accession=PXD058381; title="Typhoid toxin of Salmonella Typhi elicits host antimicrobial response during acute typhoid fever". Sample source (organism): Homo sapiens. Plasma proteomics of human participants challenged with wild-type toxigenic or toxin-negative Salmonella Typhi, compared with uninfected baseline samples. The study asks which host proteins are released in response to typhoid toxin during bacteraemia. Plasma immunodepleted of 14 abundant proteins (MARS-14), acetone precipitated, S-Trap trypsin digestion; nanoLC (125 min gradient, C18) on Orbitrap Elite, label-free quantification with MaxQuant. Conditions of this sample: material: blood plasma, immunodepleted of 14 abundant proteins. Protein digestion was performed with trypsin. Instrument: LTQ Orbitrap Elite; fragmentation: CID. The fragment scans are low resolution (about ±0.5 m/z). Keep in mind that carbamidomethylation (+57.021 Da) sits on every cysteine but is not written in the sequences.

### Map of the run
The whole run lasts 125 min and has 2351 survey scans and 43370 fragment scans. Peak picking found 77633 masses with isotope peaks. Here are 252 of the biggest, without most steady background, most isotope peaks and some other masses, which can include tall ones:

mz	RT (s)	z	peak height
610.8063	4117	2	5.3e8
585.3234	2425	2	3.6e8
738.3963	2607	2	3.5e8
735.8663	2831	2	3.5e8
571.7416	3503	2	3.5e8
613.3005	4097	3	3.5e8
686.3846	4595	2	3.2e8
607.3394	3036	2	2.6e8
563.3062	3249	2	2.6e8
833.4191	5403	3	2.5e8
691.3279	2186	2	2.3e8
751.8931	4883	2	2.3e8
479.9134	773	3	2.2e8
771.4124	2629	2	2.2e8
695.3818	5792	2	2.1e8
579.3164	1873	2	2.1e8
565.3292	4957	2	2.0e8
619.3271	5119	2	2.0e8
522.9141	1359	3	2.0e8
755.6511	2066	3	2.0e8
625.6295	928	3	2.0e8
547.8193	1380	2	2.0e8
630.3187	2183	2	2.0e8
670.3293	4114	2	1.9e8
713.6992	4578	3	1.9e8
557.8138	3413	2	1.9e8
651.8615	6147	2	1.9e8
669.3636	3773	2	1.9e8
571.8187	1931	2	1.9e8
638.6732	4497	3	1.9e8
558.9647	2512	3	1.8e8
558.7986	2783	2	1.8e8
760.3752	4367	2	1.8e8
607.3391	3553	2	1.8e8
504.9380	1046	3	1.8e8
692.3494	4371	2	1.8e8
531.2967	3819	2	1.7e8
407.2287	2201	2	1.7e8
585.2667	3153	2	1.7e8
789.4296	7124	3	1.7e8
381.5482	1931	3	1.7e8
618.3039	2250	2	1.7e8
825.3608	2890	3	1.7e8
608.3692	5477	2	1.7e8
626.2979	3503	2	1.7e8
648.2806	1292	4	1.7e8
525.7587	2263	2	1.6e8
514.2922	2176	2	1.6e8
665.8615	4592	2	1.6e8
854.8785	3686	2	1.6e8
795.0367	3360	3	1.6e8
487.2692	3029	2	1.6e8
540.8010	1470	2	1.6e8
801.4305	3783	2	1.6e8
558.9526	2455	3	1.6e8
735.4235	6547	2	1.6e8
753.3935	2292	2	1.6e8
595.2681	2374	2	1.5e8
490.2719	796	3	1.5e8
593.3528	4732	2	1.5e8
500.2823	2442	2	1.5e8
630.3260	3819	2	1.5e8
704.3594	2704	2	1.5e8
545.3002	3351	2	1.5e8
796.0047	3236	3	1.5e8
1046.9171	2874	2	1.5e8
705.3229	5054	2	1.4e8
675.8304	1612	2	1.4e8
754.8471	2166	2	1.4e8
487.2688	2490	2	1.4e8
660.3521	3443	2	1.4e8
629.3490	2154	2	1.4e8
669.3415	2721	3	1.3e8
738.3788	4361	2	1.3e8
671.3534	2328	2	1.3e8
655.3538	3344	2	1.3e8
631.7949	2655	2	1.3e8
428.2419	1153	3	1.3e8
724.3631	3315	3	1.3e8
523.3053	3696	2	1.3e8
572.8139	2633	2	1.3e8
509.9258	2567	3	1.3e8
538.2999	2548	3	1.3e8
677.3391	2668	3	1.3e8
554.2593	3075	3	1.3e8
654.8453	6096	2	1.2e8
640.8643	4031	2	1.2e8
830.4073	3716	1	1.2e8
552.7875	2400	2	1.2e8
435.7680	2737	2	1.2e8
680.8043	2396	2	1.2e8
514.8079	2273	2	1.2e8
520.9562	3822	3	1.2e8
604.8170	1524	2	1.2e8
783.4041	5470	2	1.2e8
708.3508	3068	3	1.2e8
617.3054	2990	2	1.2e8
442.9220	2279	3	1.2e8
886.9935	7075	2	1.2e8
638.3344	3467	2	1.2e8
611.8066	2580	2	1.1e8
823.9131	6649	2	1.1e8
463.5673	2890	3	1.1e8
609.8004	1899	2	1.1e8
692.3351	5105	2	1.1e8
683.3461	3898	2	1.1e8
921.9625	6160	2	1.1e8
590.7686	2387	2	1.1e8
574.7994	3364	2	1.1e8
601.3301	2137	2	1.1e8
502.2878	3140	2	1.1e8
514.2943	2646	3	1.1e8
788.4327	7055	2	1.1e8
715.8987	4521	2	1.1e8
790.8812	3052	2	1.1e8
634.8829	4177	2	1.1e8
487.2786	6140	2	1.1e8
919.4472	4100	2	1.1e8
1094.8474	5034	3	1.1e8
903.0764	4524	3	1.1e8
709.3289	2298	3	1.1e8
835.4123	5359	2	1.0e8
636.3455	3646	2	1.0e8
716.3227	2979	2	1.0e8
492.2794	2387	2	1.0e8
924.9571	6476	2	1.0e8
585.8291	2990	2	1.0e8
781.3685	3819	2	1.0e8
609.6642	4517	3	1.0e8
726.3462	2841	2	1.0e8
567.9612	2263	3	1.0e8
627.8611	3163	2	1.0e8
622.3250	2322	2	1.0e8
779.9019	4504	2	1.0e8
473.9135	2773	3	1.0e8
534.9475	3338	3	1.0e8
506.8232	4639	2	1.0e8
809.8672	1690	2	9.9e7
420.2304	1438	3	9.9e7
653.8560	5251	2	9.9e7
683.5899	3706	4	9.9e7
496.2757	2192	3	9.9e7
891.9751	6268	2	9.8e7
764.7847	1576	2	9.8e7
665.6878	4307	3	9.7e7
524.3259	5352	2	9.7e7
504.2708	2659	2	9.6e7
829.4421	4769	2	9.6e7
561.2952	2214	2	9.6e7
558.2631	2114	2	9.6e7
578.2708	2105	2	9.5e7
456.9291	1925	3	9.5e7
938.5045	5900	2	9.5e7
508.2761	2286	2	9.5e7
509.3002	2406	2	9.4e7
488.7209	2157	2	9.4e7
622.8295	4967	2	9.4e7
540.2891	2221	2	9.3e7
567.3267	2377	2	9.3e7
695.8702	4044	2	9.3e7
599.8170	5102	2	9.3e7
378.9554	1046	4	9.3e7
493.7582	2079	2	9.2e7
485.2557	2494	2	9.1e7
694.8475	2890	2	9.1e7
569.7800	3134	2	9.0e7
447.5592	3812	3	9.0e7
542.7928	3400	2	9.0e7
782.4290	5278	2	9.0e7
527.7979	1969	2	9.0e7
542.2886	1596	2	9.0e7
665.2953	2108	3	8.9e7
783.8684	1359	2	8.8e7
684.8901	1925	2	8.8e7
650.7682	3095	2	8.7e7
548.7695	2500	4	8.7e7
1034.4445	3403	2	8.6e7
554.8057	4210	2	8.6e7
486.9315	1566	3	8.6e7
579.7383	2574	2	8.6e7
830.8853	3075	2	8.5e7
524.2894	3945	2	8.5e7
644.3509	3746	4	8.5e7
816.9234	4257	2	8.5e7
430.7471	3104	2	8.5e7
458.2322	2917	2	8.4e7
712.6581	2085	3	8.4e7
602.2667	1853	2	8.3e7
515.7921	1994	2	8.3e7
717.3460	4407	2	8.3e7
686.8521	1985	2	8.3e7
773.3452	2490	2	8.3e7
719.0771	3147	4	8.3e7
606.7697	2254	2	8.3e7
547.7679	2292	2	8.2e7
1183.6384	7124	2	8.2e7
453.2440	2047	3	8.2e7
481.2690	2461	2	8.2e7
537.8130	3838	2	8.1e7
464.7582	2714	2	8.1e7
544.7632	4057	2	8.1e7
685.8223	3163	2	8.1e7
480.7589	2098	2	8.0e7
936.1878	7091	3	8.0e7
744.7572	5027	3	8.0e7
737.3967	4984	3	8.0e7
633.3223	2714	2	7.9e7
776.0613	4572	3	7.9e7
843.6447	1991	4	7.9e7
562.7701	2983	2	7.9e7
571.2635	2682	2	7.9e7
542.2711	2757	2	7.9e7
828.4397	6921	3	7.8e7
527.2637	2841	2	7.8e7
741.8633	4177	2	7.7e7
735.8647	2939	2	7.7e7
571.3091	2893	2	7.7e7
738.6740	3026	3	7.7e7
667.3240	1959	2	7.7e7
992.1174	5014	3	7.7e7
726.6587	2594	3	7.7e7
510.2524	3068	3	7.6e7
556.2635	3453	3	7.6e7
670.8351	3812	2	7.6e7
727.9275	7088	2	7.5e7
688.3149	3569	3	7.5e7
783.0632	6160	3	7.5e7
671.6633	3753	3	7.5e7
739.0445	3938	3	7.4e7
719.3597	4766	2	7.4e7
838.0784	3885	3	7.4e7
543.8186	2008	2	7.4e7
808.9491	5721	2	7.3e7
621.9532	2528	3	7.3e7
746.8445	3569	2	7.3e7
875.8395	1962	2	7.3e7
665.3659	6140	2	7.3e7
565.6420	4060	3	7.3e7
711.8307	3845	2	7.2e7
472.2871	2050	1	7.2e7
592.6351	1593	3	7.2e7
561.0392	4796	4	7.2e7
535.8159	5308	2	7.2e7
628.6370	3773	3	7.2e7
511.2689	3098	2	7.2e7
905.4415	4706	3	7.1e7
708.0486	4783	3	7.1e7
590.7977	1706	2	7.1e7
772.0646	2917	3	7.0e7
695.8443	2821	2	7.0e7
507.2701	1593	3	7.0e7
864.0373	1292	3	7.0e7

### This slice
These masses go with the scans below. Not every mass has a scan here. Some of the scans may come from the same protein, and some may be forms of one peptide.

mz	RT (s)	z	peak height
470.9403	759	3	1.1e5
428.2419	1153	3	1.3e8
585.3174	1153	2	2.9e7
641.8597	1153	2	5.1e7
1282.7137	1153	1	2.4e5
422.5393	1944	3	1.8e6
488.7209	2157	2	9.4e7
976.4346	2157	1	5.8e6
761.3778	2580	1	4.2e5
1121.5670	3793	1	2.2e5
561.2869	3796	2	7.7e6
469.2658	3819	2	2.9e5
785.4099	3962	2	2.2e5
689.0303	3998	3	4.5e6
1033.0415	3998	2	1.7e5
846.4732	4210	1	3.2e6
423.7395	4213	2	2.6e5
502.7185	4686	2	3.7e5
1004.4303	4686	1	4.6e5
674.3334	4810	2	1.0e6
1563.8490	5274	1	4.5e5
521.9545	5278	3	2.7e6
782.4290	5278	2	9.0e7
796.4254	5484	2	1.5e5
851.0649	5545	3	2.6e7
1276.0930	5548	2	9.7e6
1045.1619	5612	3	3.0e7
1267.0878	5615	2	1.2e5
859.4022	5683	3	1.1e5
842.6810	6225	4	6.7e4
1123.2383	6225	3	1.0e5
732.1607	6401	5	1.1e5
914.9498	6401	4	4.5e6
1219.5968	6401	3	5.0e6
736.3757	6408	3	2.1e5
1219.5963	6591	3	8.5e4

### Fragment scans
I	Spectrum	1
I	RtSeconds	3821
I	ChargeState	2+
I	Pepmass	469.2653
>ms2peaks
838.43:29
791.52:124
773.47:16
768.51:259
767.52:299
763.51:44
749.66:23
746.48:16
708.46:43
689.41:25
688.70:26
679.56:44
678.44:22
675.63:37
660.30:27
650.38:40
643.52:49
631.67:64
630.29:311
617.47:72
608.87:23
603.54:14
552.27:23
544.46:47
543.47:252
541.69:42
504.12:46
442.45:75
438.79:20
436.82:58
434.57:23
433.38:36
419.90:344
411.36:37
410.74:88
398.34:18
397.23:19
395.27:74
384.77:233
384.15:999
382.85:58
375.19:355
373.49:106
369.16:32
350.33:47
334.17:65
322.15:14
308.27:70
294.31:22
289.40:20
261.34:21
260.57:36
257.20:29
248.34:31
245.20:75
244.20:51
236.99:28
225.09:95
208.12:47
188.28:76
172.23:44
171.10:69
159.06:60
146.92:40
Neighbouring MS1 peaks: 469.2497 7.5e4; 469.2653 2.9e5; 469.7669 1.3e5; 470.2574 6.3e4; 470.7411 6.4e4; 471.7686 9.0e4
Marked peaks: 171.10: b2; 308.27: b3; 384.15: y6^2+; 395.27: b4; 410.74: y7-H2O^2+; 419.90: y7^2+; 543.47: y4; 544.46: y4 13C; 630.29: y5; 650.38: a6; 678.44: b6; 763.51: a7; 767.52: y6; 773.47: b7-H2O; 791.52: b7
Putative peptide: VAHSPWLK - very strong, 99%

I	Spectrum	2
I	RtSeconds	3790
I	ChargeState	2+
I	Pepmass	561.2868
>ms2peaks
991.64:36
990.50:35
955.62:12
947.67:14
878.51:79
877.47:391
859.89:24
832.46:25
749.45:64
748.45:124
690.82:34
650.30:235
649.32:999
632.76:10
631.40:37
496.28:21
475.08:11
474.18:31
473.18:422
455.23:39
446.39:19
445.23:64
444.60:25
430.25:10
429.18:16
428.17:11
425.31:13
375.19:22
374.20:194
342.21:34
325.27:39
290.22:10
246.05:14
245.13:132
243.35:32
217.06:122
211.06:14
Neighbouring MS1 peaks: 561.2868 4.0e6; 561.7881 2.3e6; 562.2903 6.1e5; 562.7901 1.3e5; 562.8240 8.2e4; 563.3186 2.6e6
Marked peaks: 217.06: a2; 245.13: b2; 290.22: y2; 325.27: y5^2+; 374.20: b3; 375.19: b3 13C; 445.23: a4; 455.23: b4-H2O; 473.18: b4; 474.18: b4 13C; 631.40: y5-H2O; 649.32: y5; 650.30: y5 13C; 748.45: y6; 749.45: y6 13C; 832.46: b7; 877.47: y7; 878.51: y7 13C; 990.50: y8
Putative peptide: MLEVPYVDR - very strong, 99%

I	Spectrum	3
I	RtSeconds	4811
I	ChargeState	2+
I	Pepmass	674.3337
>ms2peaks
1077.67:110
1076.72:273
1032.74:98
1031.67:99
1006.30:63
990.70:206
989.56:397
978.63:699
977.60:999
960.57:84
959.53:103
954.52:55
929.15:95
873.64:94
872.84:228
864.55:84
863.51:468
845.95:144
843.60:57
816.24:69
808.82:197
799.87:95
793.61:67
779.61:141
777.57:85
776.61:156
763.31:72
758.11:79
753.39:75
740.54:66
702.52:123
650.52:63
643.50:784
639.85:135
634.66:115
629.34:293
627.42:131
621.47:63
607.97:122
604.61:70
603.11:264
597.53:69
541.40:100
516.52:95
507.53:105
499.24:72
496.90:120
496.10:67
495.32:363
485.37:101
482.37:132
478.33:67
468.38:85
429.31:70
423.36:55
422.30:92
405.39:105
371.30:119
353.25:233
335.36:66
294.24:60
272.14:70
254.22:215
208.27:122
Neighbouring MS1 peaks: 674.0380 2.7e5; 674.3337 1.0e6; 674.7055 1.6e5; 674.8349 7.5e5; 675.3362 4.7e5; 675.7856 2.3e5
Marked peaks: 254.22: b2-H2O; 272.14: b2; 294.24: y2; 353.25: b3-H2O; 371.30: b3; 468.38: b4-NH3; 482.37: y4; 485.37: b4; 603.11: y10^2+; 629.34: y5; 776.61: y6; 777.57: y6 13C; 863.51: y7; 864.55: y7 13C; 959.53: y8-H2O; 977.60: y8; 978.63: y8 13C; 1076.72: y9; 1077.67: y9 13C
Putative peptide: (fo)-DKVNSFFSTFK - strong, 90%

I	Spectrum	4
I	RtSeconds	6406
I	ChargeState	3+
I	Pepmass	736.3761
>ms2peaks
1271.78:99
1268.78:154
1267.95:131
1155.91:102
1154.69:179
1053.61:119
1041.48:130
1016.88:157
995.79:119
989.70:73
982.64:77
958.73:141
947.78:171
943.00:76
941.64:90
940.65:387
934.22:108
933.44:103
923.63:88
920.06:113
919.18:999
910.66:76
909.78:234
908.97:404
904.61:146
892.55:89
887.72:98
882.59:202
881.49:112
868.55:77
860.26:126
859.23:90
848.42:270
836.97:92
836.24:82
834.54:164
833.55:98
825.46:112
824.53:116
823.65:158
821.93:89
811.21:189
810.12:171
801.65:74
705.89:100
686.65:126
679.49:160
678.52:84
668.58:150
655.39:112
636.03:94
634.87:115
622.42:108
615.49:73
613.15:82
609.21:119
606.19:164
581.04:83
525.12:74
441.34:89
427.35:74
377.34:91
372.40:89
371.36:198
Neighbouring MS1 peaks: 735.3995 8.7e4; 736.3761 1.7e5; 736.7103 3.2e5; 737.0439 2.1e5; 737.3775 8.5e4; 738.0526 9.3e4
Marked peaks: 371.36: y3; 427.35: b4; 668.58: b6; 678.52: y6-H2O; 679.49: y6-NH3; 705.89: y12^2+; 834.54: y14^2+; 919.18: b16^2+; 940.65: y8; 941.64: y8 13C; 947.78: y16^2+; 958.73: b17-H2O^2+; 1041.48: b9; 1053.61: y9; 1154.69: b10; 1267.95: b11
Putative peptide: ALEILQEEDLIDEDD(-h2o)IPVR - weak, 55%; ALEILQEEDLIDED(-h2o)DIPVR - very weak, 30%
The site of the modification is ambiguous.

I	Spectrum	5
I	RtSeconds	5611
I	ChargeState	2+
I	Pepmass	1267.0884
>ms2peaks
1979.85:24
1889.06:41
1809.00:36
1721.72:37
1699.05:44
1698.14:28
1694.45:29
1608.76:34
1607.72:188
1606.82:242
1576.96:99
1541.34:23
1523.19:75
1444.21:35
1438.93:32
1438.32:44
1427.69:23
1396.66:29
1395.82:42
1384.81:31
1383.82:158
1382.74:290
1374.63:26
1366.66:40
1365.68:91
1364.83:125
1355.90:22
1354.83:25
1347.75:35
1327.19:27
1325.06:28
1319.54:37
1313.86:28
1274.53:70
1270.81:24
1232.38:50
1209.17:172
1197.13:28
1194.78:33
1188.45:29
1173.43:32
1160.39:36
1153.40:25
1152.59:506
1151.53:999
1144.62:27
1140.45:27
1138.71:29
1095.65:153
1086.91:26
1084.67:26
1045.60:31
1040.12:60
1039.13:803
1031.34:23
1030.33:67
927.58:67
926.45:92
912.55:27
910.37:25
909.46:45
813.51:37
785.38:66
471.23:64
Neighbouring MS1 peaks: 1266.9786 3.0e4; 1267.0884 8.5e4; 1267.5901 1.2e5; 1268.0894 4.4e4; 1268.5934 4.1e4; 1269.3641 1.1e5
Marked peaks: 785.38: y6; 909.46: b9-H2O; 1039.13: y19^2+; 1095.65: y20^2+; 1138.71: b11; 1151.53: y10; 1152.59: y10 13C; 1354.83: a13; 1364.83: b13-H2O; 1382.74: b13; 1383.82: b13 13C; 1395.82: y12; 1396.66: y12 13C; 1576.96: b15; 1606.82: y14; 1607.72: y14 13C; 1721.72: y15; 1809.00: y16; 1979.85: y18
Putative peptide: TLEIPGNSDPNMIPD(-h2o)GDFNSYVR - very weak, 25%; TLEIPGNSDPNMIPDGD(-h2o)FNSYVR - very weak, 10%
The site of the modification is ambiguous.

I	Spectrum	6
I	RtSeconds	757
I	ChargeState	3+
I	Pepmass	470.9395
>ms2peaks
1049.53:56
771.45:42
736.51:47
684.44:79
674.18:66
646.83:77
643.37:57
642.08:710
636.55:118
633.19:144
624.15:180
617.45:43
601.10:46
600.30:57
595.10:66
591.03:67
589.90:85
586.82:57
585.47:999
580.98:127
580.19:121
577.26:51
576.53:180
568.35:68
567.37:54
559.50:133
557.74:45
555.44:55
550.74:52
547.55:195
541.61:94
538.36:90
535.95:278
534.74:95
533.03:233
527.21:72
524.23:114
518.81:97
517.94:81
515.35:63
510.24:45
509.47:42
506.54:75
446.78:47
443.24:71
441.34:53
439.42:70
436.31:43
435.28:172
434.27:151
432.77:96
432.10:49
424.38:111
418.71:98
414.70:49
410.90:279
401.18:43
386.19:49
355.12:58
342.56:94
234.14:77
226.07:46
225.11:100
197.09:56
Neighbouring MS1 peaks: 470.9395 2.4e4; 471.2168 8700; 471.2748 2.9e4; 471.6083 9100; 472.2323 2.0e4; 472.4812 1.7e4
Marked peaks: 225.11: b2-NH3; 234.14: y2; 342.56: y6^2+; 386.19: y7^2+; 432.77: b8^2+; 434.27: y4; 533.03: b10^2+; 535.95: y10^2+; 547.55: y5; 576.53: y11-H2O^2+; 585.47: y11^2+; 633.19: b12^2+ or y12-H2O^2+; 642.08: y12^2+; 684.44: y6; 771.45: y7
Putative peptide: KLVNGQSHISLSK - very strong, 99%

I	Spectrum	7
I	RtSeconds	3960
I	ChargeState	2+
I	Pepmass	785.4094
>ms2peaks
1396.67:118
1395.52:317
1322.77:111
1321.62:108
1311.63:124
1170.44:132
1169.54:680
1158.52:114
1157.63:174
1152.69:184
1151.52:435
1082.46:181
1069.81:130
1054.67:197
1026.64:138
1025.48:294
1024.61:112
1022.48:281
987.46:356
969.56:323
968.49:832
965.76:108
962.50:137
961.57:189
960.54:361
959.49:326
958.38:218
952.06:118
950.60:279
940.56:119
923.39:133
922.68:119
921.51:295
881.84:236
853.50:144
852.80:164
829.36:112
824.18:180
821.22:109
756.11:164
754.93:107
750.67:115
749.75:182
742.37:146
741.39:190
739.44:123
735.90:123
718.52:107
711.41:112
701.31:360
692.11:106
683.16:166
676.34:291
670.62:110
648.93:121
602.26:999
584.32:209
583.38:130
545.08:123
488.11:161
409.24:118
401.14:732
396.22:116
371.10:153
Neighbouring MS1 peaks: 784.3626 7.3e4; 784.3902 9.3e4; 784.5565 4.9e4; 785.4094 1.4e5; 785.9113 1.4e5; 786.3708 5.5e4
Marked peaks: -
Putative peptide: unknown

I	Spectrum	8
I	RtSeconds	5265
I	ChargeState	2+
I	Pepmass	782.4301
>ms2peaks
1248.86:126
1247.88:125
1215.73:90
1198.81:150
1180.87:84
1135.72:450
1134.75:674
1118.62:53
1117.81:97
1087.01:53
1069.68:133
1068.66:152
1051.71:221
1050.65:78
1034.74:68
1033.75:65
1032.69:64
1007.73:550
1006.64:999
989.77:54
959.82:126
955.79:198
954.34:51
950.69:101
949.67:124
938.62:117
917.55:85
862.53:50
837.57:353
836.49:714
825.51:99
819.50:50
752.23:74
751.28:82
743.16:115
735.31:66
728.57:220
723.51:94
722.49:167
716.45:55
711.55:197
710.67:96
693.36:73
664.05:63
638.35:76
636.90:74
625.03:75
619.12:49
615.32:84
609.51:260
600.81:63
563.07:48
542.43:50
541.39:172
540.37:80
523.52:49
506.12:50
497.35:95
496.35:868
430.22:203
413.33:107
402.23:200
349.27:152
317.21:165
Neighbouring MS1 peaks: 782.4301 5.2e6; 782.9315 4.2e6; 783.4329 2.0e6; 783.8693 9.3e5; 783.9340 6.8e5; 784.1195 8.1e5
Marked peaks: 317.21: b3; 349.27: y3; 402.23: a4; 413.33: b4-NH3; 430.22: b4; 496.35: y4; 497.35: y4 13C; 540.37: b5-H2O; 541.39: b5-NH3; 542.43: b5-NH3 13C; 609.51: y5; 615.32: b6; 722.49: y6; 723.51: y6 13C; 728.57: b7; 819.50: y7-NH3; 825.51: b8-NH3; 836.49: y7; 837.57: y7 13C; 938.62: b9-NH3; 949.67: y8; 989.77: y9-NH3; 1006.64: y9; 1007.73: y9 13C; 1050.65: b10-H2O; 1051.71: b10-NH3; 1068.66: b10; 1134.75: y10; 1135.72: y10 13C; 1198.81: b11-NH3; 1215.73: b11; 1247.88: y11
Putative peptide: TTNIQGINLLFSSR - very strong, 99%

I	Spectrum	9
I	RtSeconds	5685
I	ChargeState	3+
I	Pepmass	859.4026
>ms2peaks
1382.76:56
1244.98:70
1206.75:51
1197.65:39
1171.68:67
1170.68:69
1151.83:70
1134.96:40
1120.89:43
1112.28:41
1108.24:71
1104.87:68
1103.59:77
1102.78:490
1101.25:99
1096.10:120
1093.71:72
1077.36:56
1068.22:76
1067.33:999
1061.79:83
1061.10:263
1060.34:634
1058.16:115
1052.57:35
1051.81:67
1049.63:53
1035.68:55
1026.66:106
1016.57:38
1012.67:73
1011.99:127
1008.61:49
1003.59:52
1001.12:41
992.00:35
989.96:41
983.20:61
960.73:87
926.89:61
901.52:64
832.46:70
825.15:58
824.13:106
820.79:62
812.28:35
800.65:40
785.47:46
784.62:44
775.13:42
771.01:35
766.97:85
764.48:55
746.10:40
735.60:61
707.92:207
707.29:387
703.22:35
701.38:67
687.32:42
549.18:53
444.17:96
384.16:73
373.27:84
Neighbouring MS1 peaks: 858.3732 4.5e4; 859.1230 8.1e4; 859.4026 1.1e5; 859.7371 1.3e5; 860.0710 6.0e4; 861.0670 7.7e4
Marked peaks: 373.27: b3; 444.17: b4; 983.20: y16^2+; 1008.61: y9; 1026.66: b18-H2O^2+; 1035.68: b18^2+; 1058.16: y18-H2O^2+; 1067.33: y18^2+; 1101.25: b19^2+; 1102.78: y19^2+; 1382.76: b12
Putative peptide: (fo)-MNVAPACLPERDWAESTLMTQK - very weak, 35%

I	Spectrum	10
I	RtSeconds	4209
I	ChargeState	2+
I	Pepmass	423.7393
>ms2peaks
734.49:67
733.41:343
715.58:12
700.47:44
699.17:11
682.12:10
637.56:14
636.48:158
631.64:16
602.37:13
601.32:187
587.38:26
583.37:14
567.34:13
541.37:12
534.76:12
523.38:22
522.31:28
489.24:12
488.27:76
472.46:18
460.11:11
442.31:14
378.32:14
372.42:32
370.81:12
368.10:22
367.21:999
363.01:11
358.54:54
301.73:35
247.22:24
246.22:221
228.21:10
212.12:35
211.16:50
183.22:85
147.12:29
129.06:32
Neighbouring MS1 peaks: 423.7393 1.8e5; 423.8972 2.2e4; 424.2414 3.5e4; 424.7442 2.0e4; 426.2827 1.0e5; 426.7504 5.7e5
Marked peaks: 129.06: y1-H2O; 147.12: y1; 183.22: a2; 211.16: b2; 246.22: y2; 367.21: y6^2+; 522.31: y4; 601.32: b5; 602.37: b5 13C; 636.48: y5; 637.56: y5 13C; 700.47: b6; 733.41: y6; 734.49: y6 13C
Putative peptide: LPNFEVK - very strong, 99%

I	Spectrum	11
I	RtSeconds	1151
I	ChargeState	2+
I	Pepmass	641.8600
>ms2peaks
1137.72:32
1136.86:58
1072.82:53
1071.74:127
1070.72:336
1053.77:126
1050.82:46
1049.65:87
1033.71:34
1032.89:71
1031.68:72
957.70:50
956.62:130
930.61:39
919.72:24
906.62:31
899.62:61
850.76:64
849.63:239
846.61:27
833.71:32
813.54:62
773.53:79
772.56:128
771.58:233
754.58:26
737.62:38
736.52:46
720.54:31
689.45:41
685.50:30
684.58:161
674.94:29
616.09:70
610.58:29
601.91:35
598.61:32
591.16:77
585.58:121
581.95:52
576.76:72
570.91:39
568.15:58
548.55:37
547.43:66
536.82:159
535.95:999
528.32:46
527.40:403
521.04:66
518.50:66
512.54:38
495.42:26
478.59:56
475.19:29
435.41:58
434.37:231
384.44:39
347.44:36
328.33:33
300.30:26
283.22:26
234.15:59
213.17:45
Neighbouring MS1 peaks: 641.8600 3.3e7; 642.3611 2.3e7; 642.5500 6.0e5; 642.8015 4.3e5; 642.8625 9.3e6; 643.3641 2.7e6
Against scan 6, this peptide measures about 128.09 Da lighter. Recurring here: that scan's y2, y4, y5, y6, y7, y10^2+ and y11^2+.
Marked peaks: 213.17: b2; 234.15: y2; 347.44: y3; 384.44: b4; 434.37: y4; 435.41: y4 13C; 495.42: b5-NH3; 512.54: b5; 535.95: y10^2+; 547.43: y5; 585.58: y11^2+; 684.58: y6; 685.50: y6 13C; 736.52: b7; 754.58: y7-NH3; 771.58: y7; 772.56: y7 13C; 849.63: b8; 850.76: b8 13C; 899.62: y8; 956.62: y9; 957.70: y9 13C; 1031.68: b10-H2O; 1049.65: b10; 1050.82: b10 13C; 1070.72: y10; 1071.74: y10 13C; 1136.86: b11; 1137.72: b11 13C
Putative peptide: LVNGQSHISLSK - very strong, 99%

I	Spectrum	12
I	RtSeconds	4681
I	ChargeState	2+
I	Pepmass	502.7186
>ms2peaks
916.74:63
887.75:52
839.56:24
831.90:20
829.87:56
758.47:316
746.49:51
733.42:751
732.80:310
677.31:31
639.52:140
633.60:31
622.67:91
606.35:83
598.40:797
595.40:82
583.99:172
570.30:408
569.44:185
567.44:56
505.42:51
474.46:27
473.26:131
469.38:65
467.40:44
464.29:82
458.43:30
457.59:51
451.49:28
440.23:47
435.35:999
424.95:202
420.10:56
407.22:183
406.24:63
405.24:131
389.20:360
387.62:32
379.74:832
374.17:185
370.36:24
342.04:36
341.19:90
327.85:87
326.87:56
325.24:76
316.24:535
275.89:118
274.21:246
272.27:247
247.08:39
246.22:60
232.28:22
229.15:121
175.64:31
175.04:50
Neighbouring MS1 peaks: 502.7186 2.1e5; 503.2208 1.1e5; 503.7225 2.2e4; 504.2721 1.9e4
Marked peaks: 229.15: b2-H2O; 272.27: y2; 379.74: y5^2+; 389.20: b3-H2O; 407.22: b3; 435.35: y3; 570.30: b4; 598.40: y4; 733.42: b5; 758.47: y5
Putative peptide: (fo)-FACYYPR - strong, 90%

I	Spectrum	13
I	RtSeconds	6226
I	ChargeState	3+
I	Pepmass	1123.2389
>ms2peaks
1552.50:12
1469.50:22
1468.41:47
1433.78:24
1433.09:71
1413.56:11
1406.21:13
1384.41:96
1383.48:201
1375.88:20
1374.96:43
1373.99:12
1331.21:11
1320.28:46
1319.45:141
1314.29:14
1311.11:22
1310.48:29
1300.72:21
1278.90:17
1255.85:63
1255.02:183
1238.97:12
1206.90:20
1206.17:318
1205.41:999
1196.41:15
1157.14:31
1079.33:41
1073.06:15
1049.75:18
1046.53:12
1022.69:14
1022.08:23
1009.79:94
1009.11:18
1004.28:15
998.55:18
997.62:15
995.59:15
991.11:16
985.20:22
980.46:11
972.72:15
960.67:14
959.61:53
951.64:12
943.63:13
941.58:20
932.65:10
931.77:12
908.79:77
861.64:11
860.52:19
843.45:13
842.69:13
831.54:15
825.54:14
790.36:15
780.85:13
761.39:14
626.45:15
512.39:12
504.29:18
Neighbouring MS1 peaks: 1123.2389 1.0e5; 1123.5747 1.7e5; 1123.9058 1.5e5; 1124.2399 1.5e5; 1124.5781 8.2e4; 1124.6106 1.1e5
Marked peaks: 908.79: y15^2+; 941.58: b9-H2O; 959.61: b9; 960.67: b9 13C; 1022.08: y17^2+; 1205.41: y21^2+; 1255.02: y22^2+; 1319.45: y23^2+; 1383.48: y24^2+; 1433.09: y25^2+; 1468.41: y26^2+
Putative peptide: VGFEAVQEVPVGLVQPASATLYDYYNPERR - strong, 90%

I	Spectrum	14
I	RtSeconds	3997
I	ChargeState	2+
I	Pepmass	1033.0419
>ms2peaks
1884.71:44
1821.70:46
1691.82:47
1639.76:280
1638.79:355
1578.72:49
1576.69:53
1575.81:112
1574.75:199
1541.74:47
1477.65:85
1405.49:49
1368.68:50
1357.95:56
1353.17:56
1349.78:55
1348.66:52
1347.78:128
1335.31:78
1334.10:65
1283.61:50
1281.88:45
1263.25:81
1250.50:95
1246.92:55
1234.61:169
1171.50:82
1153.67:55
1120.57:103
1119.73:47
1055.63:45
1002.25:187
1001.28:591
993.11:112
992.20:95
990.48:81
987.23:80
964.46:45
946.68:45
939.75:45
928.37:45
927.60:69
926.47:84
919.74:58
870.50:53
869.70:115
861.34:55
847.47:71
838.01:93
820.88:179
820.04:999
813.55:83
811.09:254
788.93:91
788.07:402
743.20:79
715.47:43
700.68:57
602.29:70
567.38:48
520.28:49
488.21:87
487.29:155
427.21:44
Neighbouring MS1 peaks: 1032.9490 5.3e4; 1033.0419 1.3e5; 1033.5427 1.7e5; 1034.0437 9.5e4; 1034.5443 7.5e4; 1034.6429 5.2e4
Marked peaks: 427.21: b4; 487.29: y4; 602.29: y5; 715.47: y6; 811.09: y14-H2O^2+; 813.55: b8-H2O; 820.04: y14^2+; 869.70: y15^2+; 946.68: b9; 990.48: y8; 1119.73: y9; 1234.61: y10; 1347.78: y11; 1348.66: y11 13C; 1541.74: y13; 1578.72: b14; 1638.79: y14; 1639.76: y14 13C; 1691.82: b15
Putative peptide: ILTVPGHLDEM(ox)QLDIQAR - very strong, 99%

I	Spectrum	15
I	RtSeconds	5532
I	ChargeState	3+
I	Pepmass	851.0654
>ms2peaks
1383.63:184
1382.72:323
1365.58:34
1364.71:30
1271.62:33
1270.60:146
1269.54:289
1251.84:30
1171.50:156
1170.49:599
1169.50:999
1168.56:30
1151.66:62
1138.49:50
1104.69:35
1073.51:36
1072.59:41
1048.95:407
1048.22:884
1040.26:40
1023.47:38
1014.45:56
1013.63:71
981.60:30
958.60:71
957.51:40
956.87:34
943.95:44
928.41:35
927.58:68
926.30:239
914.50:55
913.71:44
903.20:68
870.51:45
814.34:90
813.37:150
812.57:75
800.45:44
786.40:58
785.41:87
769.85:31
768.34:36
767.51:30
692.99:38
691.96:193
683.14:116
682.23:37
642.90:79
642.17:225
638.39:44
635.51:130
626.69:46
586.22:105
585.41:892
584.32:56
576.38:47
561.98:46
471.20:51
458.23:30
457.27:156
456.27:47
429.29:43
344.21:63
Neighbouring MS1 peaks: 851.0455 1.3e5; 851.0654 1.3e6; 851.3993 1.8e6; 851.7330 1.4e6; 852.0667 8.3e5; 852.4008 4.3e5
Marked peaks: 344.21: b3; 429.29: a4; 457.27: b4; 458.23: b4 13C; 585.41: y10^2+; 635.51: b12^2+; 638.39: y5; 642.17: y11^2+; 683.14: b13-H2O^2+; 691.96: b13^2+; 768.34: y6-NH3; 785.41: y6; 812.57: b8; 813.37: y14^2+; 870.51: y15^2+; 927.58: b9; 928.41: b9 13C; 1048.22: y19^2+; 1048.95: b20-H2O^2+; 1072.59: y9; 1104.69: y20^2+; 1138.49: b11; 1169.50: y10; 1170.49: y10 13C; 1269.54: b12; 1270.60: b12 13C; 1364.71: b13-H2O; 1382.72: b13; 1383.63: b13 13C
Putative peptide: TLEIPGNSDPNMIPDGDFNSYVR - very strong, 99%

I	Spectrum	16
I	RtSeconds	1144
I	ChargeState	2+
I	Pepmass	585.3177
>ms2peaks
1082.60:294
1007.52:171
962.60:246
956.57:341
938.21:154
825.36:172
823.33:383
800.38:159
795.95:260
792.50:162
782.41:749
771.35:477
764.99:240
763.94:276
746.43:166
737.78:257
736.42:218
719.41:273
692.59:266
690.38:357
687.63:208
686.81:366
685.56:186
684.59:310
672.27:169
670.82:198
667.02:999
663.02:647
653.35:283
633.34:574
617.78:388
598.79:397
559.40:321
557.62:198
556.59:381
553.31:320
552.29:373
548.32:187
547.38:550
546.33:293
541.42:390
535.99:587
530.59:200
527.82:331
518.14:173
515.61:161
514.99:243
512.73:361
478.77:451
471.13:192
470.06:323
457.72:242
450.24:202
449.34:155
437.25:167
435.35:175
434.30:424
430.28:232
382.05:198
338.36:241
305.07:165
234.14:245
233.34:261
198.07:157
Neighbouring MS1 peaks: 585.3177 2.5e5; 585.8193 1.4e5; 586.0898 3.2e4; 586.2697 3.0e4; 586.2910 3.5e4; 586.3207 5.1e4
Against scan 11, this peptide measures about 113.08 Da lighter. The two peak together, so the shorter may have broken off the longer in the ion source. Shared peaks include scan 11's y4, y5, y6, y7, y9 and y10^2+. Moved by the same mass: that scan's b8 to 736.42 (b7 here).
Marked peaks: 434.30: y4; 450.24: y8^2+; 478.77: y9^2+; 535.99: y10^2+; 547.38: y5; 548.32: y5 13C; 684.59: y6; 719.41: b7-NH3; 736.42: b7; 771.35: y7; 823.33: b8; 956.57: y9
Putative peptide: VNGQSHISLSK - very strong, 99%

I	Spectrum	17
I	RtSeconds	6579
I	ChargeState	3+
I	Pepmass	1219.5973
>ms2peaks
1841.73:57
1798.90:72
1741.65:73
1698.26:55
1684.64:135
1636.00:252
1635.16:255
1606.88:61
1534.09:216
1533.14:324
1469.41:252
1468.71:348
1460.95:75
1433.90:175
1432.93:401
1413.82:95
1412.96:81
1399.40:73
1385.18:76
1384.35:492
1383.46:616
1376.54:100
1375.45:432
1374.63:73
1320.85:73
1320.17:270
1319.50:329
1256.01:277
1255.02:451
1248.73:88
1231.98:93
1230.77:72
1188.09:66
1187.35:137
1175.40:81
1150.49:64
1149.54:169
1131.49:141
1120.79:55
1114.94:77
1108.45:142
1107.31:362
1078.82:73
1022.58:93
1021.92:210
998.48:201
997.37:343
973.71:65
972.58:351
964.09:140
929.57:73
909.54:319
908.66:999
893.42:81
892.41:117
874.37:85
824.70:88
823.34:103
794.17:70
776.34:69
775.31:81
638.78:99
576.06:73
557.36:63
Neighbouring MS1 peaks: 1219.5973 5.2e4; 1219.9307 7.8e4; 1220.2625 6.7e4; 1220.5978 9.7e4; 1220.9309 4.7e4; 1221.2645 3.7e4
Against scan 13, the neutral mass is about 289.08 Da heavier. Recurring here: that scan's y15^2+, y17^2+, y22^2+, y23^2+, y24^2+, y25^2+ and y26^2+. Shifted by that mass: that scan's b9 to 1248.73 (b11 here).
Marked peaks: 557.36: y4; 638.78: y9^2+; 775.31: b7-H2O; 824.70: y13^2+; 874.37: b8-H2O; 892.41: b8; 893.42: b8 13C; 908.66: y15^2+; 972.58: y16^2+; 997.37: y7; 998.48: y7 13C; 1021.92: y17^2+; 1078.82: y18^2+; 1107.31: y19^2+; 1131.49: b10-H2O; 1149.54: b10; 1150.49: b10 13C; 1248.73: b11; 1255.02: y22^2+; 1319.50: y23^2+; 1383.46: y24^2+; 1432.93: y25^2+; 1468.71: y26^2+; 1533.14: y27^2+; 1635.16: y29^2+; 1684.64: y30^2+; 1741.65: b31^2+; 1798.90: y15-NH3; 1841.73: b17
Putative peptide: ECVGFEAVQEVPVGLVQPASATLYDYYNPERR - very strong, 99%

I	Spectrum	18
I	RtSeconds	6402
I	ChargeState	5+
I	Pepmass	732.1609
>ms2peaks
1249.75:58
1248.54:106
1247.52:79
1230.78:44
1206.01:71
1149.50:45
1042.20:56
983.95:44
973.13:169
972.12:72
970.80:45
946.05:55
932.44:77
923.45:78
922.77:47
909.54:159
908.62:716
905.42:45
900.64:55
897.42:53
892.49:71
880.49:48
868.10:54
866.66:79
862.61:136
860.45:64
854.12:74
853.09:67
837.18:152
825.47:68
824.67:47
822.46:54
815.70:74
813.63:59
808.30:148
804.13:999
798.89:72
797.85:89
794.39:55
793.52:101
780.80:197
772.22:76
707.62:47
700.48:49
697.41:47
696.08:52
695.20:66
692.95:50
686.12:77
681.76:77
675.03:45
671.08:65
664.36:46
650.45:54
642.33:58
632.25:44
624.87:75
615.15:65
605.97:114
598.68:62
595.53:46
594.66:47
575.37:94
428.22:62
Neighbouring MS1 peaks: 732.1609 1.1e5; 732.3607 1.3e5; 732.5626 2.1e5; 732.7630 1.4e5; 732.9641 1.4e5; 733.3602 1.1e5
The same neutral mass as scan 17, at another charge, but 3 min earlier. The peaks in common include that scan's b8, b10, b11 and y15^2+.
Marked peaks: 575.37: b5-H2O or b10^2+; 780.80: y12^2+; 793.52: b7; 794.39: b7 13C; 797.85: y21-H2O^3+; 804.13: y21^3+; 837.18: y22^3+; 892.49: b8; 908.62: y15^2+; 1149.50: b10; 1248.54: b11
Putative peptide: ECVGFEAVQEVPVGLVQPASATLYDYYNPERR - strong, 90%

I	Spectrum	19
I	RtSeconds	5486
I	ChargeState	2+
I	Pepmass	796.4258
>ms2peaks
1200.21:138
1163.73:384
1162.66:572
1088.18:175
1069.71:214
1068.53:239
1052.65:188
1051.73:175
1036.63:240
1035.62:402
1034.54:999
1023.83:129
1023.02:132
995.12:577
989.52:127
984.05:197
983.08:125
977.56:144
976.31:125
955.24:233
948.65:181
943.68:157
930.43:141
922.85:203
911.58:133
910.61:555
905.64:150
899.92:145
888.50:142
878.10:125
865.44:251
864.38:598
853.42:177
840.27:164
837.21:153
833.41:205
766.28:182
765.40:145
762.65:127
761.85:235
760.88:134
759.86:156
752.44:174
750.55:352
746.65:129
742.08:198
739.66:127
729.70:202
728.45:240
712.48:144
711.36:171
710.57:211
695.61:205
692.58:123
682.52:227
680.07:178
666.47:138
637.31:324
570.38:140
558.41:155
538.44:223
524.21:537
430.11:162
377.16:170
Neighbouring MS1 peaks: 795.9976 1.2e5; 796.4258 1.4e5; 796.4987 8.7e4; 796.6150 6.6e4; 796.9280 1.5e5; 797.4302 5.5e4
Marked peaks: 377.16: y3; 430.11: b4; 524.21: y4; 558.41: b5; 637.31: y5; 695.61: y12^2+; 728.45: b7; 750.55: y6; 864.38: y7; 865.44: y7 13C; 977.56: y8; 1034.54: y9; 1035.62: y9 13C; 1068.53: b10; 1162.66: y10; 1163.73: y10 13C
Putative peptide: TTNIQGINLLFSS(fo)R - weak, 45%; TTNIQGINLLFS(fo)SR - weak, 45%
The site of the modification is ambiguous.

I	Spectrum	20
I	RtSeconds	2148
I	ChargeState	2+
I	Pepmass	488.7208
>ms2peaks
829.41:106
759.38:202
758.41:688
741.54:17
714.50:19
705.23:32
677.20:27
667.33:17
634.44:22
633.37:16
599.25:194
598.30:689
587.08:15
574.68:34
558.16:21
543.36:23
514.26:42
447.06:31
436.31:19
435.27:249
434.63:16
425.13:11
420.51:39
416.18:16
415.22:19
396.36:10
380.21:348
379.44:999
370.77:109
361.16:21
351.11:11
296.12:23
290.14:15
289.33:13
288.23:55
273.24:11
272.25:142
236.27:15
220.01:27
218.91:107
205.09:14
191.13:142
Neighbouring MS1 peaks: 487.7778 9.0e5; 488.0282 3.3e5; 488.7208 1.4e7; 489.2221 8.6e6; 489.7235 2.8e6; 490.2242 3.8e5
Compared with scan 12, the neutral mass is about 28.00 Da lighter. Shared peaks include that scan's y2, y3, y4 and y5. Moved by the same mass: that scan's b5 to 705.23.
Marked peaks: 191.13: a2; 272.25: y2; 361.16: b3-H2O; 435.27: y3; 436.31: y3 13C; 514.26: a4; 598.30: y4; 599.25: y4 13C; 705.23: b5; 758.41: y5; 759.38: y5 13C; 829.41: y6
Putative peptide: FACYYPR - very strong, 99%

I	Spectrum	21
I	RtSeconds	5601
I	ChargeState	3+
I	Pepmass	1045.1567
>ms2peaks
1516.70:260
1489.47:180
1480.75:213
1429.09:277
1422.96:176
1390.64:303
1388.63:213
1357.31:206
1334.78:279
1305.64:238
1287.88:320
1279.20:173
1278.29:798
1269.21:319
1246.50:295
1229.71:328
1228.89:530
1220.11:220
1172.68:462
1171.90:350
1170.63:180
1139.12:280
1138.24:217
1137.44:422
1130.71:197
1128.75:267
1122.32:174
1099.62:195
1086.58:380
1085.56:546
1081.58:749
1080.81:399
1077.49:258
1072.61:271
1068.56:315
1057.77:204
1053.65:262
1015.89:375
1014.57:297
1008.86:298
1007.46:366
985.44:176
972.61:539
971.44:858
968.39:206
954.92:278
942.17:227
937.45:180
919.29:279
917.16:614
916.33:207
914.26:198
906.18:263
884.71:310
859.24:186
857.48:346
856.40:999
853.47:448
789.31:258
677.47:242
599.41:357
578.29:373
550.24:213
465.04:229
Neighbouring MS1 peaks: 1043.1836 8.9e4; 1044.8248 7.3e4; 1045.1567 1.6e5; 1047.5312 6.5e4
Marked peaks: 550.24: y9^2+; 599.41: y5; 789.31: y14^2+; 853.47: y15^2+; 856.40: y7; 857.48: y7 13C; 859.24: b7; 917.16: y16^2+; 971.44: y8; 972.61: y8 13C; 1068.56: b9-NH3; 1072.61: y19-H2O^2+; 1081.58: y19^2+; 1085.56: b9; 1086.58: b9 13C; 1099.62: y9; 1130.71: b20-H2O^2+; 1172.68: b10; 1246.50: y10; 1287.88: y22^2+; 1357.31: b24-H2O^2+; 1390.64: y12; 1422.96: b25^2+
Putative peptide: LQETSNWLLSQQQ(deam)ADGSFQDPCPVLDR - weak, 45%; LQETSNWLLSQQQADGSFQDPCPVLDR at M+1 - very weak, 25%; LQETSNWLLSQ(deam)QQADGSFQDPCPVLDR - very weak, 10%; LQETSNWLLSQQ(deam)QADGSFQDPCPVLDR - very weak, 10%

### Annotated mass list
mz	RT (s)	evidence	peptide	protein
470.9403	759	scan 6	KLVNGQSHISLSK	C4A (or a close relative)
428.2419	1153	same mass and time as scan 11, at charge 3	LVNGQSHISLSK	C4A (or a close relative)
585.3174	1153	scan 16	VNGQSHISLSK	C4A (or a close relative)
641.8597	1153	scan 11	LVNGQSHISLSK	C4A (or a close relative)
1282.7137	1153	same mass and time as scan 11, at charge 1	LVNGQSHISLSK	C4A (or a close relative)
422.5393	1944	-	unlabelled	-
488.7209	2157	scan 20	FACYYPR	C4A (or a close relative)
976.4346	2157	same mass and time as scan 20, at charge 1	FACYYPR	C4A (or a close relative)
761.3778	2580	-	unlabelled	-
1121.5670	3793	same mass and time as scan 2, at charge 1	MLEVPYVDR	F10
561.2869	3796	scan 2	MLEVPYVDR	F10
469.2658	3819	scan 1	VAHSPWLK	C4A (or a close relative)
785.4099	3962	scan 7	unlabelled	-
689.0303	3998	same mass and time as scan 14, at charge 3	ILTVPGHLDEM(ox)QLDIQAR	C4A (or a close relative)
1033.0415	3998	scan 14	ILTVPGHLDEM(ox)QLDIQAR	C4A (or a close relative)
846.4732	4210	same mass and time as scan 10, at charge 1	LPNFEVK	C4A (or a close relative)
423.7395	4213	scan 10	LPNFEVK	C4A (or a close relative)
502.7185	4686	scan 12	(fo)-FACYYPR	C4A (or a close relative)
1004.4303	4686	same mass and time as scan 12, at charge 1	(fo)-FACYYPR	C4A (or a close relative)
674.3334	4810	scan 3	(fo)-DKVNSFFSTFK	APOA4
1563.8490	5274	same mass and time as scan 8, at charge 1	TTNIQGINLLFSSR	C4A (or a close relative)
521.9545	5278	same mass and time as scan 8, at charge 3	TTNIQGINLLFSSR	C4A (or a close relative)
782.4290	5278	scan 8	TTNIQGINLLFSSR	C4A (or a close relative)
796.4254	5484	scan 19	TTNIQGINLLFSS(fo)R (site uncertain)	C4A (or a close relative)
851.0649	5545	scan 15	TLEIPGNSDPNMIPDGDFNSYVR	C4A (or a close relative)
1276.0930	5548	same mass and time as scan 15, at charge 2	TLEIPGNSDPNMIPDGDFNSYVR	C4A (or a close relative)
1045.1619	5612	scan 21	LQETSNWLLSQQQ(deam)ADGSFQDPCPVLDR (modification uncertain)	C4A
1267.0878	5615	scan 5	TLEIPGNSDPNMIPD(-h2o)GDFNSYVR (only a guess)	C4A (or a close relative), if the peptide is right
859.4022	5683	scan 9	(fo)-MNVAPACLPERDWAESTLMTQK (only a guess)	F10, if the peptide is right
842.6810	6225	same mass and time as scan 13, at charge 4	VGFEAVQEVPVGLVQPASATLYDYYNPERR	C4A (or a close relative)
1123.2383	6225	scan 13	VGFEAVQEVPVGLVQPASATLYDYYNPERR	C4A (or a close relative)
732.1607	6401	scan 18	ECVGFEAVQEVPVGLVQPASATLYDYYNPERR	C4A (or a close relative)
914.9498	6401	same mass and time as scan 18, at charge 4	ECVGFEAVQEVPVGLVQPASATLYDYYNPERR	C4A (or a close relative)
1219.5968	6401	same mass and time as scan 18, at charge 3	ECVGFEAVQEVPVGLVQPASATLYDYYNPERR	C4A (or a close relative)
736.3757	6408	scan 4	ALEILQEEDLIDEDD(-h2o)IPVR (site uncertain)	C4A (or a close relative)
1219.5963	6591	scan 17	ECVGFEAVQEVPVGLVQPASATLYDYYNPERR	C4A (or a close relative)

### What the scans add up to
- Scans 1, 4, 6, 8, 10, 11, 12, 13, 14, 15, 16, 17, 18, 19, 20 and 21: 13 peptides of Complement C4-A (C4A, P0C0L4). These scans cover residues 111-118, 124-137, 238-244, 252-269, 304-316, 757-775, 957-979, 1100-1126, 1534-1565 and 1616-1622 of its 1744 residues. 12 of the peptides could also come from a close relative. Scan 5 may belong here too.